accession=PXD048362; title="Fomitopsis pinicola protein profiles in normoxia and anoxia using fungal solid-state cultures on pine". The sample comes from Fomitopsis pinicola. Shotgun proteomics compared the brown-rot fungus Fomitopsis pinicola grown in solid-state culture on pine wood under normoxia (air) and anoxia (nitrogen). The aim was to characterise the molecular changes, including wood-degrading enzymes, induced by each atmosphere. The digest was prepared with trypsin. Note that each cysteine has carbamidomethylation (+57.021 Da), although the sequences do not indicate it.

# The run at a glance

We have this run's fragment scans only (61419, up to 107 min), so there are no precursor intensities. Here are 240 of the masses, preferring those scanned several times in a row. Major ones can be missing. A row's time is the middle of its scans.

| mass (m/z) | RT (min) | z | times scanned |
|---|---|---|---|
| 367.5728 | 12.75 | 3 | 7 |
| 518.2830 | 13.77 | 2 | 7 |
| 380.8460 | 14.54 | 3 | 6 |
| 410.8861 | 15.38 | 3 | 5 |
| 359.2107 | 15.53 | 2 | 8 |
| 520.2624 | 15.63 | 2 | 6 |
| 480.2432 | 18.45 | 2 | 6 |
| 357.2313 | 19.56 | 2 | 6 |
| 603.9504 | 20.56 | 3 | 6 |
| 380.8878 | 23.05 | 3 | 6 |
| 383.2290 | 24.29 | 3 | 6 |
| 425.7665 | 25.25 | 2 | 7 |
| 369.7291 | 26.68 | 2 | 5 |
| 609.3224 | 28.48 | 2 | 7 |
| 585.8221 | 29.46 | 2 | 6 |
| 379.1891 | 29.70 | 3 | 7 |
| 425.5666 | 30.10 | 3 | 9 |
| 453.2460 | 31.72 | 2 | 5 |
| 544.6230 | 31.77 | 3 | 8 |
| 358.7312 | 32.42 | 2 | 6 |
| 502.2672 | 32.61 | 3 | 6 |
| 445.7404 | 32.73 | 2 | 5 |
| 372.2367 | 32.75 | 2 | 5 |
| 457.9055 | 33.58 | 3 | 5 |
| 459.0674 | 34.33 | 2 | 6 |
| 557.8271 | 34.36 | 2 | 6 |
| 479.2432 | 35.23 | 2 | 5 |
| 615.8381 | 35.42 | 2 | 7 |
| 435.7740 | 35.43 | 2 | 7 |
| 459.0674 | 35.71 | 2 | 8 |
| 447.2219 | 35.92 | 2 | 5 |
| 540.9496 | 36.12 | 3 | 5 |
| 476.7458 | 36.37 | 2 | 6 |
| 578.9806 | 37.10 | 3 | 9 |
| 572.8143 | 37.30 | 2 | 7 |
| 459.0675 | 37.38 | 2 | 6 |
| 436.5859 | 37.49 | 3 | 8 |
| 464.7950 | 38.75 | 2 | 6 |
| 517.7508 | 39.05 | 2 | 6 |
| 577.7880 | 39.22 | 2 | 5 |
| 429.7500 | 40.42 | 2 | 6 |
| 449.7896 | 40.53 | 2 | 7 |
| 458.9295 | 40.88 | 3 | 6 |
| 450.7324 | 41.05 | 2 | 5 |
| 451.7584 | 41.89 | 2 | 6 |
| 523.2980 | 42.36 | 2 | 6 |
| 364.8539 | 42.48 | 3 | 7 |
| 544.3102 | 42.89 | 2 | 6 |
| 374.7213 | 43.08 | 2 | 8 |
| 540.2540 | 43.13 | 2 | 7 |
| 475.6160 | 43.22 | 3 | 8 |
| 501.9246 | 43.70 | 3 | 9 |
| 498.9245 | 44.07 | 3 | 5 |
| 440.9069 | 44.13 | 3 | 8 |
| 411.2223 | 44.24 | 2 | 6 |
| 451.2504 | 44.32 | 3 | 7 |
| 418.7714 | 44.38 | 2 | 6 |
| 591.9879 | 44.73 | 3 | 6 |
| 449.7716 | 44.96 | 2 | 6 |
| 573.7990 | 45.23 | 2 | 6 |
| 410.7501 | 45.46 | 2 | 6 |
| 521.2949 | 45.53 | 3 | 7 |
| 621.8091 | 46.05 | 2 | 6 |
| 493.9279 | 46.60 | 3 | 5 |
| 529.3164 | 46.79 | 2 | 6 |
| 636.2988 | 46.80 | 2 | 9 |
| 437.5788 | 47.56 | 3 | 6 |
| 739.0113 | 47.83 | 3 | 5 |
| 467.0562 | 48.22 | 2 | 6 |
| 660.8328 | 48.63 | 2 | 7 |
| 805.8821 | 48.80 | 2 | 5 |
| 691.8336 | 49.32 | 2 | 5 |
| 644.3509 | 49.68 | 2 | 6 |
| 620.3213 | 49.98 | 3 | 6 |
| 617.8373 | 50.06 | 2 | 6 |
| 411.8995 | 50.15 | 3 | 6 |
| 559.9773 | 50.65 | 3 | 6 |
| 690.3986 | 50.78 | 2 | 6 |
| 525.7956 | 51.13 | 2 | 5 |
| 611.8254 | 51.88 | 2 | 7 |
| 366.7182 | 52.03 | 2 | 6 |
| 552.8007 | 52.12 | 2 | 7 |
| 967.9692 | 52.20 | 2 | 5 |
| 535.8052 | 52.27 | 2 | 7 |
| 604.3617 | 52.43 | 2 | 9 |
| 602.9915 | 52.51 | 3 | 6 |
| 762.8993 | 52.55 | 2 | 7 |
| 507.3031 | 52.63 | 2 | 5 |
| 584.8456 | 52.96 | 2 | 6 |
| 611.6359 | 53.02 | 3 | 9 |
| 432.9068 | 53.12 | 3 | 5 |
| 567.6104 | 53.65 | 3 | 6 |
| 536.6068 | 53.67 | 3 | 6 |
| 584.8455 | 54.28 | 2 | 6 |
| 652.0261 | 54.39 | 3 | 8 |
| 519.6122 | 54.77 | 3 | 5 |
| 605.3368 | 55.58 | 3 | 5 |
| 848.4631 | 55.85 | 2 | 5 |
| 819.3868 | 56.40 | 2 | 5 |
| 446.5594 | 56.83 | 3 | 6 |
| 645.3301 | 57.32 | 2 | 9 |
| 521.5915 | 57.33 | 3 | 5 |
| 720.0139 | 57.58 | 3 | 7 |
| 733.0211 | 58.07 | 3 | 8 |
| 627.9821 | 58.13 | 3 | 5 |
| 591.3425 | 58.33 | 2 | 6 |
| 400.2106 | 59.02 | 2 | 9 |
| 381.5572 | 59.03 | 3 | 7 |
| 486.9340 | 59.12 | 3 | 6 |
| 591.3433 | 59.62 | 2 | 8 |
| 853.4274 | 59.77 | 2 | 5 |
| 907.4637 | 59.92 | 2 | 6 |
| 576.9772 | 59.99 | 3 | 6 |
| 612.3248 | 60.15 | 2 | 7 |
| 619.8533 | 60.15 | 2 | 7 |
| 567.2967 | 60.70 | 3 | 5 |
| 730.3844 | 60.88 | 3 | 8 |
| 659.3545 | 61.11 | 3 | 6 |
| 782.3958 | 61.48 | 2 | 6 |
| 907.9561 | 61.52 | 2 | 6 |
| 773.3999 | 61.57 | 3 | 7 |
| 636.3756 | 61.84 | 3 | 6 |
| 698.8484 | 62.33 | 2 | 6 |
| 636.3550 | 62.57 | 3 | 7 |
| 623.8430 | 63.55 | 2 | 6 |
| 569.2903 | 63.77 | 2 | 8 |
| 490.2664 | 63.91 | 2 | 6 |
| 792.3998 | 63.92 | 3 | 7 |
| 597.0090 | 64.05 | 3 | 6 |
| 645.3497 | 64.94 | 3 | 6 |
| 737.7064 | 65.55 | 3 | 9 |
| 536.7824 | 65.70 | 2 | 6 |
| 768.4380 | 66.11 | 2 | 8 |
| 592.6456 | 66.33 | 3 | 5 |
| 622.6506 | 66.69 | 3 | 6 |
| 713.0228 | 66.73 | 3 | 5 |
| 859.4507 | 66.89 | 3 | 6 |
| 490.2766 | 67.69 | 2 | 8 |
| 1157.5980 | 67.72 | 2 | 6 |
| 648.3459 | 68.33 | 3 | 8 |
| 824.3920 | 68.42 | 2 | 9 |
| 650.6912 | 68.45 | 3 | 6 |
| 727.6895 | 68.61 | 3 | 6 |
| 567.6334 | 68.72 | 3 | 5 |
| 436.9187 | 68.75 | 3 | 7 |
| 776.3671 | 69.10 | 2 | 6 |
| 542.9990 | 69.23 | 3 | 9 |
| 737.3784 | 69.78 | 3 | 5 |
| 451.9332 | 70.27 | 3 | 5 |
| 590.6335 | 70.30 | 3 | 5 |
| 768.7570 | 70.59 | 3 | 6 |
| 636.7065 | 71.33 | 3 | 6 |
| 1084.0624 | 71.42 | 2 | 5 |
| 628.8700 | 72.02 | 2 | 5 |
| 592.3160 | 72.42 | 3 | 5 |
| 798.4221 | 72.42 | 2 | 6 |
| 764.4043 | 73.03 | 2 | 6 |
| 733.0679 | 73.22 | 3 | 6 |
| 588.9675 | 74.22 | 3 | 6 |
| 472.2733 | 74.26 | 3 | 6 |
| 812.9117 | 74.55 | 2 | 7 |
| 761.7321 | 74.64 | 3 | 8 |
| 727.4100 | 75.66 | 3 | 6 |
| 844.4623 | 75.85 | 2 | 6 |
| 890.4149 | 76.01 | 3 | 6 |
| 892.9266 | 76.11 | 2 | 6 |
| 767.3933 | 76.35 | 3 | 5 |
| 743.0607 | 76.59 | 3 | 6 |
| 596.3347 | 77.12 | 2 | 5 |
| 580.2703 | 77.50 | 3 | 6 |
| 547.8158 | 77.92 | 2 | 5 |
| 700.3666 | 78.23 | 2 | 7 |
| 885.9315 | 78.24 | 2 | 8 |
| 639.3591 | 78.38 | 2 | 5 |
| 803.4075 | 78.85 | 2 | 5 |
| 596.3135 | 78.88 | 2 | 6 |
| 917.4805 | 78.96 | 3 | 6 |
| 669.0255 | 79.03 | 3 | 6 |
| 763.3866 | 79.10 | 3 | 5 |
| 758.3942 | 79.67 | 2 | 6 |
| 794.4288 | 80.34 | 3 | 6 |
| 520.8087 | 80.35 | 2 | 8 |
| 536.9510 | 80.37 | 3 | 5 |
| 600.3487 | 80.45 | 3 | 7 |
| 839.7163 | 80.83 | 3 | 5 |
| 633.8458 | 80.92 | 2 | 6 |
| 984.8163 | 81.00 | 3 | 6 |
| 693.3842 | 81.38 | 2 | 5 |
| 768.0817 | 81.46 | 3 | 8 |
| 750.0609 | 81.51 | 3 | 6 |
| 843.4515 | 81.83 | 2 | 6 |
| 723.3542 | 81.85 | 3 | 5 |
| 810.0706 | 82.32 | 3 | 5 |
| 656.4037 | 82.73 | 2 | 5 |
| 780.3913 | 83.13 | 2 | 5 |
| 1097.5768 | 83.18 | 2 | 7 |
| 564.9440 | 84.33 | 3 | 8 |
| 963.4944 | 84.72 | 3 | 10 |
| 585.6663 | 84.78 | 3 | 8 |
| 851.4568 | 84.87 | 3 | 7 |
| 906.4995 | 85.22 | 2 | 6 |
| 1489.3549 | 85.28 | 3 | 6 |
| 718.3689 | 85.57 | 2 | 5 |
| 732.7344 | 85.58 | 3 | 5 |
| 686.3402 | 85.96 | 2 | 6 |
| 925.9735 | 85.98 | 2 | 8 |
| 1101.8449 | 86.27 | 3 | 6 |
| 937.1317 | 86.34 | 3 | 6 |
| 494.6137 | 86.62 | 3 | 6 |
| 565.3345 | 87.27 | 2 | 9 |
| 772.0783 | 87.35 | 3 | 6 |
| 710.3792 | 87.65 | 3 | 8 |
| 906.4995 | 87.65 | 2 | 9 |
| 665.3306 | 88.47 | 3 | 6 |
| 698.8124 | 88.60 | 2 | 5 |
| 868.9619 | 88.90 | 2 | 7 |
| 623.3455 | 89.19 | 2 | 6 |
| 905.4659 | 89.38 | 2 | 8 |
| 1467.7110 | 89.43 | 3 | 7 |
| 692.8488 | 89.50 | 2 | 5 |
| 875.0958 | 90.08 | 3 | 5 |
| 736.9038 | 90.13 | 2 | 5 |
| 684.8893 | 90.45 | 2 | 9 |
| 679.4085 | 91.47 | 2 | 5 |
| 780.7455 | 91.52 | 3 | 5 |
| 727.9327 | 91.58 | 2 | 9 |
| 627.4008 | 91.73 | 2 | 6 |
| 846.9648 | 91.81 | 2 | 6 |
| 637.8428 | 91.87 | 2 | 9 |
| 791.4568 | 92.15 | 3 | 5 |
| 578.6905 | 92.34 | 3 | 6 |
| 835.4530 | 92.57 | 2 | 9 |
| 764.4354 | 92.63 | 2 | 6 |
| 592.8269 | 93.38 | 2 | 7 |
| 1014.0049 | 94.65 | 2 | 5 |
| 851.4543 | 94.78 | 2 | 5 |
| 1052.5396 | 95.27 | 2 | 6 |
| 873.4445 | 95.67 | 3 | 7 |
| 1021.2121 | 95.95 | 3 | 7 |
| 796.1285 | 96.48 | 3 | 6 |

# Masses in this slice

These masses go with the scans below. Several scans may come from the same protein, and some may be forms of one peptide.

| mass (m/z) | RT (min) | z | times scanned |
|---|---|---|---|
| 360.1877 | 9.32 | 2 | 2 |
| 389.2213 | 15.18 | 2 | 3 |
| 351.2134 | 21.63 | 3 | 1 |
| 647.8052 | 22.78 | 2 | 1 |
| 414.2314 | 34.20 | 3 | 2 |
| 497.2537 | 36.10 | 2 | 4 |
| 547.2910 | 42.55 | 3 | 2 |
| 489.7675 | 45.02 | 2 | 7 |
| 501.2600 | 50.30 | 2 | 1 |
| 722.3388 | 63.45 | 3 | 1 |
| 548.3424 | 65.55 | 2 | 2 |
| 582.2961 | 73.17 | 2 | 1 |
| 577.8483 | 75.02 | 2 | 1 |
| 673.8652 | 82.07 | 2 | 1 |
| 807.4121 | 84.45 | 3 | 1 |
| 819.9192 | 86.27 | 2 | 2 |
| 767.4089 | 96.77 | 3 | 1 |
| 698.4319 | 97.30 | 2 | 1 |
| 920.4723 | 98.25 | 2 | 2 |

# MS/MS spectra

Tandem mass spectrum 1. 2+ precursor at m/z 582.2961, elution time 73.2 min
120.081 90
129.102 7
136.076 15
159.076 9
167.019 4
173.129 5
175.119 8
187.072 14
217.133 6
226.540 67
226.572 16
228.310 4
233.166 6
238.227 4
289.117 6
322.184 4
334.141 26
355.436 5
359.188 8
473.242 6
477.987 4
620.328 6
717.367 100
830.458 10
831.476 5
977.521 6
Leading candidate: DAFLPFSGGPR
Estimated confidence: near certain, 99%
Fragment assignments: 175.12 is y1; 473.24 is y5; 717.37 is y7; 359.19 is y7^2; 830.46 is y8; 977.52 is y9; 187.07 is b2; 334.14 is b3; 159.08 is a2; 120.08 is F immonium

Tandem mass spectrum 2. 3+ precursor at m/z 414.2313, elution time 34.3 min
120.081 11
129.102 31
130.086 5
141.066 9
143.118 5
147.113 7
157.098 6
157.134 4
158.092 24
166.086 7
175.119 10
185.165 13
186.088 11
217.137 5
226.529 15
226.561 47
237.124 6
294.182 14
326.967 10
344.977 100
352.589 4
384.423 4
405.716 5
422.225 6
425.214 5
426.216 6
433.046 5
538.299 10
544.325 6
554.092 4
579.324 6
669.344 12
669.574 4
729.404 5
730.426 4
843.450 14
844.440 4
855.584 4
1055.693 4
Leading candidate: NAIVNNAHLFK
Estimated confidence: near certain, 99%
Fragment assignments: 147.11 is y1; 294.18 is y2; 544.33 is y4; 729.40 is y6; 843.45 is y7; 422.23 is y7^2; 186.09 is b2; 129.10 is y1-H2O; 130.09 is y1-NH3; 158.09 is a2; 120.08 is F immonium

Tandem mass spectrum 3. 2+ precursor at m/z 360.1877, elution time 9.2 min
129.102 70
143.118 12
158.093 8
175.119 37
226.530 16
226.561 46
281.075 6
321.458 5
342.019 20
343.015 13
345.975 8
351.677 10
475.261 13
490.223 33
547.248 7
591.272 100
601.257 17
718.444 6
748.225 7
Leading candidate: KGDSQGK
Estimated confidence: toss-up, 60%
Fragment assignments: 591.27 is y6; 129.10 is y1-H2O; 351.68 is precursor-NH3^2

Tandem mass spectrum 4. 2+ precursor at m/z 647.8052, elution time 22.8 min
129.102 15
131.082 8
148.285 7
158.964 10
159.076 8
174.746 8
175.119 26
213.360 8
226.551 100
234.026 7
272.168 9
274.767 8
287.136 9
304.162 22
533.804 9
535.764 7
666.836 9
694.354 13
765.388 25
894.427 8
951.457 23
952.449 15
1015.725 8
Leading candidate: SAGGAGEAGVEAYR
Estimated confidence: very likely, 90%
Fragment assignments: 175.12 is y1; 694.35 is y6; 765.39 is y7; 894.43 is y8; 951.46 is y9; 159.08 is b2; 131.08 is a2

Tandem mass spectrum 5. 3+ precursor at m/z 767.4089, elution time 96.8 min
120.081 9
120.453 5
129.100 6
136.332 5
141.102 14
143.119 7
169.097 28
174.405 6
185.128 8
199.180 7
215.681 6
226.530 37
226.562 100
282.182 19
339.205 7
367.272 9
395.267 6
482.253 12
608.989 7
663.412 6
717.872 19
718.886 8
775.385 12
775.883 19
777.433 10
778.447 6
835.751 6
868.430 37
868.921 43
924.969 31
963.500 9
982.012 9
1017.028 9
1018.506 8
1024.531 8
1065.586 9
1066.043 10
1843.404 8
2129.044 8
Leading candidate: GLPALIWDGSVLDADEGIRFR
Estimated confidence: very likely, 90%
Fragment assignments: 777.43 is y6; 963.50 is y8; 482.25 is y8^2; 717.87 is y13^2; 775.39 is y14^2; 868.43 is y15^2; 924.97 is y16^2; 1017.03 is y18^2; 339.21 is b4; 143.12 is a2; 282.18 is internal LPA; 395.27 is internal LPAL; 120.08 is F immonium; 775.88 is y14^2+i

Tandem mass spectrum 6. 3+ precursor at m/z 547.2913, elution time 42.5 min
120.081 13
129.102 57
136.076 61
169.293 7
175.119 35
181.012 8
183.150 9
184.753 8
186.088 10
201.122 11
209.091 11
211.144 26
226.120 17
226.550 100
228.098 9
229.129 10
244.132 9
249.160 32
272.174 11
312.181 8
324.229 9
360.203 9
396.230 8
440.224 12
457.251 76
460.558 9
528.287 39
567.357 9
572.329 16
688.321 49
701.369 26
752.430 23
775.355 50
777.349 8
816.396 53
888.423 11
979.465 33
Leading candidate: DKPLIGQLSCAPNAR
Estimated confidence: near certain, 98%
Fragment assignments: 175.12 is y1; 360.20 is y3; 457.25 is y4; 229.13 is y4^2; 528.29 is y5; 688.32 is y6; 775.36 is y7; 888.42 is y8; 244.13 is b2; 567.36 is b5; 752.43 is b7; 440.22 is y4-NH3; 226.12 is b2-H2O; 324.23 is internal PLI

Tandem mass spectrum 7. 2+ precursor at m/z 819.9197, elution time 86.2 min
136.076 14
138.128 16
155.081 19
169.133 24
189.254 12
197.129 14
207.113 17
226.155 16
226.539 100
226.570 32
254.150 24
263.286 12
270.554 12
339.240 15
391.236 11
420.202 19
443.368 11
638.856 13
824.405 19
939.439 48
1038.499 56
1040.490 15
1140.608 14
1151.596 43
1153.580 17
Leading candidate: SFGPVLVDQLYGGMR
Estimated confidence: very likely, 90%
Fragment assignments: 420.20 is y4; 824.41 is y7; 939.44 is y8; 1038.50 is y9; 1151.60 is y10; 207.11 is a2; 254.15 is internal GPV; 136.08 is Y immonium

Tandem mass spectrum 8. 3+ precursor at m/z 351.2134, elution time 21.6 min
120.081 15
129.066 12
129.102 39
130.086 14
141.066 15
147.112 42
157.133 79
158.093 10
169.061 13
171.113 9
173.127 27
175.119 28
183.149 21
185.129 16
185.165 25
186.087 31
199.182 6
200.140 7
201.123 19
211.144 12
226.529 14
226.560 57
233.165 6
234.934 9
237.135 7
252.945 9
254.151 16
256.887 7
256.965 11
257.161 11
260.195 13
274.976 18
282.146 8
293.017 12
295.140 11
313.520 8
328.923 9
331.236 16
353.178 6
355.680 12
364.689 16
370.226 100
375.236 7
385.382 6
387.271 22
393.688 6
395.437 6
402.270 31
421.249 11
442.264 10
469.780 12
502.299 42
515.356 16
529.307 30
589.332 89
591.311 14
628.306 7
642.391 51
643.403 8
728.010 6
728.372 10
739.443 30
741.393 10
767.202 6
Leading candidate: ALGAPLERPK
Estimated confidence: near certain, 98%
Fragment assignments: 147.11 is y1; 529.31 is y4; 642.39 is y5; 739.44 is y6; 370.23 is y6^2; 185.13 is b2; 129.10 is y1-H2O; 130.09 is y1-NH3; 157.13 is a2

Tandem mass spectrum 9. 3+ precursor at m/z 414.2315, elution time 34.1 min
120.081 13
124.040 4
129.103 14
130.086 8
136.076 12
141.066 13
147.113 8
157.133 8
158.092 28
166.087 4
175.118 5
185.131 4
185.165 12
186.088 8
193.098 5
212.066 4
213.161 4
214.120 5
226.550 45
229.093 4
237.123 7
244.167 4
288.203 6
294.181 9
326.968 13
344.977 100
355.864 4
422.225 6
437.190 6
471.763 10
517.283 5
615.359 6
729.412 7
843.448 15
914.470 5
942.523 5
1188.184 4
Same precursor as scan 2 and at about the same time. Shared peaks include scan 2's b2, y1, y2, y6, y7 and y7^2.
Leading candidate: NAIVNNAHLFK
Estimated confidence: near certain, 99%
Fragment assignments: 147.11 is y1; 294.18 is y2; 615.36 is y5; 729.41 is y6; 843.45 is y7; 422.23 is y7^2; 942.52 is y8; 471.76 is y8^2; 186.09 is b2; 129.10 is y1-H2O; 130.09 is y1-NH3; 158.09 is a2; 437.19 is internal NNAH; 120.08 is F immonium

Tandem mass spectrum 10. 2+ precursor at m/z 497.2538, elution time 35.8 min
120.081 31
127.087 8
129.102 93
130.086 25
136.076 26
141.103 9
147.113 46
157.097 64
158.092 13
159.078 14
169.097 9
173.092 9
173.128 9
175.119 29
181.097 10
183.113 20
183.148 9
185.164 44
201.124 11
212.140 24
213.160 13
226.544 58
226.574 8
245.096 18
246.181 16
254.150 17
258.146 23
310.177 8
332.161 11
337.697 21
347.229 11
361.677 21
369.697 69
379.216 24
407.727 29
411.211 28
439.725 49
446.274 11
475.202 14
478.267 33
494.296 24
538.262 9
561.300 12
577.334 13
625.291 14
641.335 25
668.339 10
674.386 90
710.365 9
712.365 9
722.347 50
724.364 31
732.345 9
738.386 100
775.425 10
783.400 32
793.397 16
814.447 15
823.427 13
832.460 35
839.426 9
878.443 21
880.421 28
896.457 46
Leading candidate: ISAPSFSER
Estimated confidence: near certain, 99%
Fragment assignments: 175.12 is y1; 538.26 is y4; 625.29 is y5; 722.35 is y6; 361.68 is y6^2; 880.42 is y8; 201.12 is b2; 158.09 is y1-NH3; 183.11 is b2-H2O; 254.15 is b3-H2O; 173.13 is a2; 120.08 is F immonium

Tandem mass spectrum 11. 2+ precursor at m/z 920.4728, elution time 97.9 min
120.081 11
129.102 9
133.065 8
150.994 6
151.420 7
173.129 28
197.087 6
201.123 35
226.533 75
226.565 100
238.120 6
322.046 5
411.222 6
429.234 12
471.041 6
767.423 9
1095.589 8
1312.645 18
Leading candidate: TVLDVGCGTGILSMFAAK
Estimated confidence: very likely, 90%
Fragment assignments: 767.42 is y7; 1095.59 is y11; 1312.65 is y13; 201.12 is b2; 429.23 is b4; 129.10 is y1-H2O; 411.22 is b4-H2O; 173.13 is a2; 120.08 is F immonium

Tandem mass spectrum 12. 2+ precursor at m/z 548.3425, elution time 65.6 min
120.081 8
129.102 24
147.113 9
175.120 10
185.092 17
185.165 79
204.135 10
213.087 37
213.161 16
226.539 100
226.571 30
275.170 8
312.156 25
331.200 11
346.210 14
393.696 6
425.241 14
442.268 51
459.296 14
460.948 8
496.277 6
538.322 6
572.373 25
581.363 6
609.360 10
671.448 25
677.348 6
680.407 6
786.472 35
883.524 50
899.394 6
Leading candidate: IVPDVLLAAGK
Estimated confidence: near certain, 99%
Fragment assignments: 147.11 is y1; 204.14 is y2; 275.17 is y3; 346.21 is y4; 459.30 is y5; 572.37 is y6; 671.45 is y7; 786.47 is y8; 883.52 is y9; 442.27 is y9^2; 213.16 is b2; 425.24 is b4; 129.10 is y1-H2O; 185.17 is a2; 185.09 is internal PD-CO; 213.09 is internal PD; 312.16 is internal VPD; 538.32 is internal PDVLL; 609.36 is internal PDVLLA

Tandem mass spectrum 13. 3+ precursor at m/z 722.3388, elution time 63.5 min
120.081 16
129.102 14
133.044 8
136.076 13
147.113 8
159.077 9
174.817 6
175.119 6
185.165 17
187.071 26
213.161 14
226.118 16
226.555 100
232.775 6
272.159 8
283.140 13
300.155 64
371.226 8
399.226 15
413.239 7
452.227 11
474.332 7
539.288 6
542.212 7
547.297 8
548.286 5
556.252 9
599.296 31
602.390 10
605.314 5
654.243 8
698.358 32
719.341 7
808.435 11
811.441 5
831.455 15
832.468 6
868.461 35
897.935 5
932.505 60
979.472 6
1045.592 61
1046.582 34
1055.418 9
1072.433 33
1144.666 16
Leading candidate: FDGVHGNETDPQGIVFGYGR
Estimated confidence: very likely, 90%
Fragment assignments: 175.12 is y1; 452.23 is y4; 599.30 is y5; 300.16 is y5^2; 698.36 is y6; 811.44 is y7; 868.46 is y8; 547.30 is y10^2; 556.25 is b5; 1072.43 is b10; 1055.42 is b10-NH3; 283.14 is internal PQG; 120.08 is F immonium; 136.08 is Y immonium
Probable co-eluting peptide: GELVITNDGATILK (2+), giving 147.11 is y1; 187.07 is b2; 399.23 is b4; 474.33 is y4; 602.39 is y6; 831.46 is y8; 932.51 is y9; 1045.59 is y10; 1144.67 is y11

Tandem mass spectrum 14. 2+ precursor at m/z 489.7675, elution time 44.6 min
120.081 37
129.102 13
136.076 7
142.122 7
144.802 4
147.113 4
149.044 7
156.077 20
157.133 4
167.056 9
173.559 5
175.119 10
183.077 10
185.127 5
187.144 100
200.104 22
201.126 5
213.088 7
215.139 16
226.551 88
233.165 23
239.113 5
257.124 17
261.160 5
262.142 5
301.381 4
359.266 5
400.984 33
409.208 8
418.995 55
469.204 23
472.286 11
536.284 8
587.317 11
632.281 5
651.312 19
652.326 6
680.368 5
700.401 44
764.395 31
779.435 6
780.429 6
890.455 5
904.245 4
Leading candidate: no reliable match

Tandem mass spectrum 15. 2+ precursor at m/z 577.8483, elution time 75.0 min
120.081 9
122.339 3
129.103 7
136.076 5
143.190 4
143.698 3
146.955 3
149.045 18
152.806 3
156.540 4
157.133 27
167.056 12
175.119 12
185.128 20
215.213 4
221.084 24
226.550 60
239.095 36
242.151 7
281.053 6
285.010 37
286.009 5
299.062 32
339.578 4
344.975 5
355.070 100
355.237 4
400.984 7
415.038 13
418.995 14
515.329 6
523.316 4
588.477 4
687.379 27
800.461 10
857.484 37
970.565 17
Leading candidate: ALLGIGDNLIR
Estimated confidence: near certain, 99%
Fragment assignments: 175.12 is y1; 515.33 is y4; 687.38 is y6; 800.46 is y7; 857.48 is y8; 970.57 is y9; 185.13 is b2; 355.24 is b4; 157.13 is a2

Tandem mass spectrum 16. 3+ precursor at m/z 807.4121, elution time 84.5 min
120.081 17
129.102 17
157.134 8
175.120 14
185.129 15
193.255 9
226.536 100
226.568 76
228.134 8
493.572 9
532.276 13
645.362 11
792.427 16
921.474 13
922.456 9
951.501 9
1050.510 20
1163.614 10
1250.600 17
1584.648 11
Leading candidate: ALEEAEKANTISLEEFLEVER
Estimated confidence: very likely, 90%
Fragment assignments: 175.12 is y1; 532.28 is y4; 645.36 is y5; 792.43 is y6; 921.47 is y7; 1050.51 is y8; 1163.61 is y9; 185.13 is b2; 157.13 is a2; 120.08 is F immonium

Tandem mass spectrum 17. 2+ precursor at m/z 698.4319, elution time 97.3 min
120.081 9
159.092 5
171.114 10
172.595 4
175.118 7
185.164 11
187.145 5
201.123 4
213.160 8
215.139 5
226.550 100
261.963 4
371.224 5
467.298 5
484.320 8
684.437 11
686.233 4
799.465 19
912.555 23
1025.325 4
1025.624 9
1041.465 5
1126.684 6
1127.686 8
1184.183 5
Leading candidate: GLVTLLDISPVLR
Estimated confidence: near certain, 99%
Fragment assignments: 175.12 is y1; 684.44 is y6; 799.47 is y7; 1025.62 is y9; 1126.68 is y10; 171.11 is b2; 371.22 is b4; 484.32 is b5; 912.56 is b9; 467.30 is y4-NH3; 1127.69 is y10+i

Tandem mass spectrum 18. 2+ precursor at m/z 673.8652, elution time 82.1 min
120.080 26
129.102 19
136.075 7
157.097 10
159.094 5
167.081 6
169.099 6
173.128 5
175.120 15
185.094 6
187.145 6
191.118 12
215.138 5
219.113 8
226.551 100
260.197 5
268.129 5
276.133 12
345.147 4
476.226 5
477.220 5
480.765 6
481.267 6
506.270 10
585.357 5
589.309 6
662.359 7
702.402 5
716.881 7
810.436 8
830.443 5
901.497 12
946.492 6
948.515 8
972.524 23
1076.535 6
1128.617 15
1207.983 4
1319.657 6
Leading candidate: AFGVAAQLIWDR
Estimated confidence: near certain, 99%
Fragment assignments: 175.12 is y1; 476.23 is y3; 589.31 is y4; 702.40 is y5; 830.44 is y6; 901.50 is y7; 972.52 is y8; 1128.62 is y10; 219.11 is b2; 276.13 is b3; 191.12 is a2; 120.08 is F immonium; 159.09 is W immonium

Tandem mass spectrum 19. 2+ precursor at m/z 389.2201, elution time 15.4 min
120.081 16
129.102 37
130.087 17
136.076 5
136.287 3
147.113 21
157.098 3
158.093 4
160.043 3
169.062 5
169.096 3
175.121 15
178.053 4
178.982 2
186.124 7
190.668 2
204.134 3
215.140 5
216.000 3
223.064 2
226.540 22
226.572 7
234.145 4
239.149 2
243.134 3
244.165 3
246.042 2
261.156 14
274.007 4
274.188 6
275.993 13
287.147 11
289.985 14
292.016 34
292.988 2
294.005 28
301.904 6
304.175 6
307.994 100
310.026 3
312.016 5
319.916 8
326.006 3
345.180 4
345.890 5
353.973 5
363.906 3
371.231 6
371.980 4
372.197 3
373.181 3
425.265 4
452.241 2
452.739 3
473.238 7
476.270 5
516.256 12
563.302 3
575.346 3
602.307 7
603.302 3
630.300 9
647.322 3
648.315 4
Leading candidate: none found

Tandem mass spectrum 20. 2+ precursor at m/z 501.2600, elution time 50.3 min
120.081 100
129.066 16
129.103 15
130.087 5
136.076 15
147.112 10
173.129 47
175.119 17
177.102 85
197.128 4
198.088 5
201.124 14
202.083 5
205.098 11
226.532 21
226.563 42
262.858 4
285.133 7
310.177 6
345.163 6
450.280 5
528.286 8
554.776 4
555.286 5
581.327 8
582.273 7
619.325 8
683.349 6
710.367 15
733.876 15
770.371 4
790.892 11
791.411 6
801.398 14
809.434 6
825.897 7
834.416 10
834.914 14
Leading candidate: TVLCAFYK
Estimated confidence: very likely, 95%
Fragment assignments: 147.11 is y1; 310.18 is y2; 528.29 is y4; 801.40 is y6; 201.12 is b2; 129.10 is y1-H2O; 130.09 is y1-NH3; 173.13 is a2; 345.16 is internal LCA; 120.08 is F immonium; 136.08 is Y immonium

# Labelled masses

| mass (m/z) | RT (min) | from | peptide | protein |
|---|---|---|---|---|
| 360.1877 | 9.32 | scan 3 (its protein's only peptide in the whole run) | KGDSQGK (uncertain) | ubiquitinyl hydrolase 1 (A0A165PF60), if the peptide is right (rests on one peptide) |
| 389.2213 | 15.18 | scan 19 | not assigned | - |
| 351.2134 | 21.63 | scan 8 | ALGAPLERPK | Citrate synthase (S8DQV0) |
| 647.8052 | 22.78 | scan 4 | SAGGAGEAGVEAYR | Histone chaperone RTT106/FACT complex subunit SPT16-like middle domain-containing protein (S8DKW7) |
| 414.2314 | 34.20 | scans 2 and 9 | NAIVNNAHLFK | type I protein arginine methyltransferase (S8EPR0) |
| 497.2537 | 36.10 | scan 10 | ISAPSFSER | Cytochrome P450 (S8FAZ6) |
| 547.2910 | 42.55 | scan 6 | DKPLIGQLSCAPNAR | type I protein arginine methyltransferase (S8EPR0) |
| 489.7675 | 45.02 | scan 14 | not assigned | - |
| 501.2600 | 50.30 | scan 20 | TVLCAFYK | C3H1-type domain-containing protein (S8EEV7) |
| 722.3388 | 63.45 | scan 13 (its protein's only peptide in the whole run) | FDGVHGNETDPQGIVFGYGR | Cytochrome P450 (S8FEV2) (rests on one peptide) |
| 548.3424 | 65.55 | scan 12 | IVPDVLLAAGK | Citrate synthase (S8DQV0) |
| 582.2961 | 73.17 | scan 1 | DAFLPFSGGPR | Cytochrome P450 (S8FAZ6) |
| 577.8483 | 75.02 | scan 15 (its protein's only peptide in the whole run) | ALLGIGDNLIR | cystathionine gamma-lyase (S8DQI6) (rests on one peptide) |
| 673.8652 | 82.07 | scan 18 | AFGVAAQLIWDR | Citrate synthase (S8DQV0) |
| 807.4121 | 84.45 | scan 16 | ALEEAEKANTISLEEFLEVER | C3H1-type domain-containing protein (S8EEV7) |
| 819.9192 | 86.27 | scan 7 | SFGPVLVDQLYGGMR | Citrate synthase (S8DQV0) |
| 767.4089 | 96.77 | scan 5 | GLPALIWDGSVLDADEGIRFR | Citrate synthase (S8DQV0) |
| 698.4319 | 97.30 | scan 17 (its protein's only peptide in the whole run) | GLVTLLDISPVLR | F-box domain-containing protein (S8FFH0) (rests on one peptide) |
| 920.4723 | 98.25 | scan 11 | TVLDVGCGTGILSMFAAK | type I protein arginine methyltransferase (S8EPR0) |

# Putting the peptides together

- Scans 1 and 10: 2 peptides of Cytochrome P450 (FOMPIDRAFT_149332, S8FAZ6, Fomitopsis schrenkii). These scans cover residues 119-127 and 422-432 of its 498 residues.
- Scans 2, 6, 9 and 11: 3 peptides of type I protein arginine methyltransferase (FOMPIDRAFT_1027698, S8EPR0, Fomitopsis schrenkii). These scans cover residues 49-59, 62-79 and 299-313 of its 339 residues.
- Scans 5, 7, 8, 12 and 18: 5 peptides of Citrate synthase (FOMPIDRAFT_1026469, S8DQV0, Fomitopsis schrenkii). These scans cover residues 58-93, 382-392 and 428-449 of its 464 residues.
- Scans 16 and 20: 2 peptides of C3H1-type domain-containing protein (FOMPIDRAFT_1048583, S8EEV7, Fomitopsis schrenkii). These scans cover residues 96-103 and 212-232 of its 339 residues.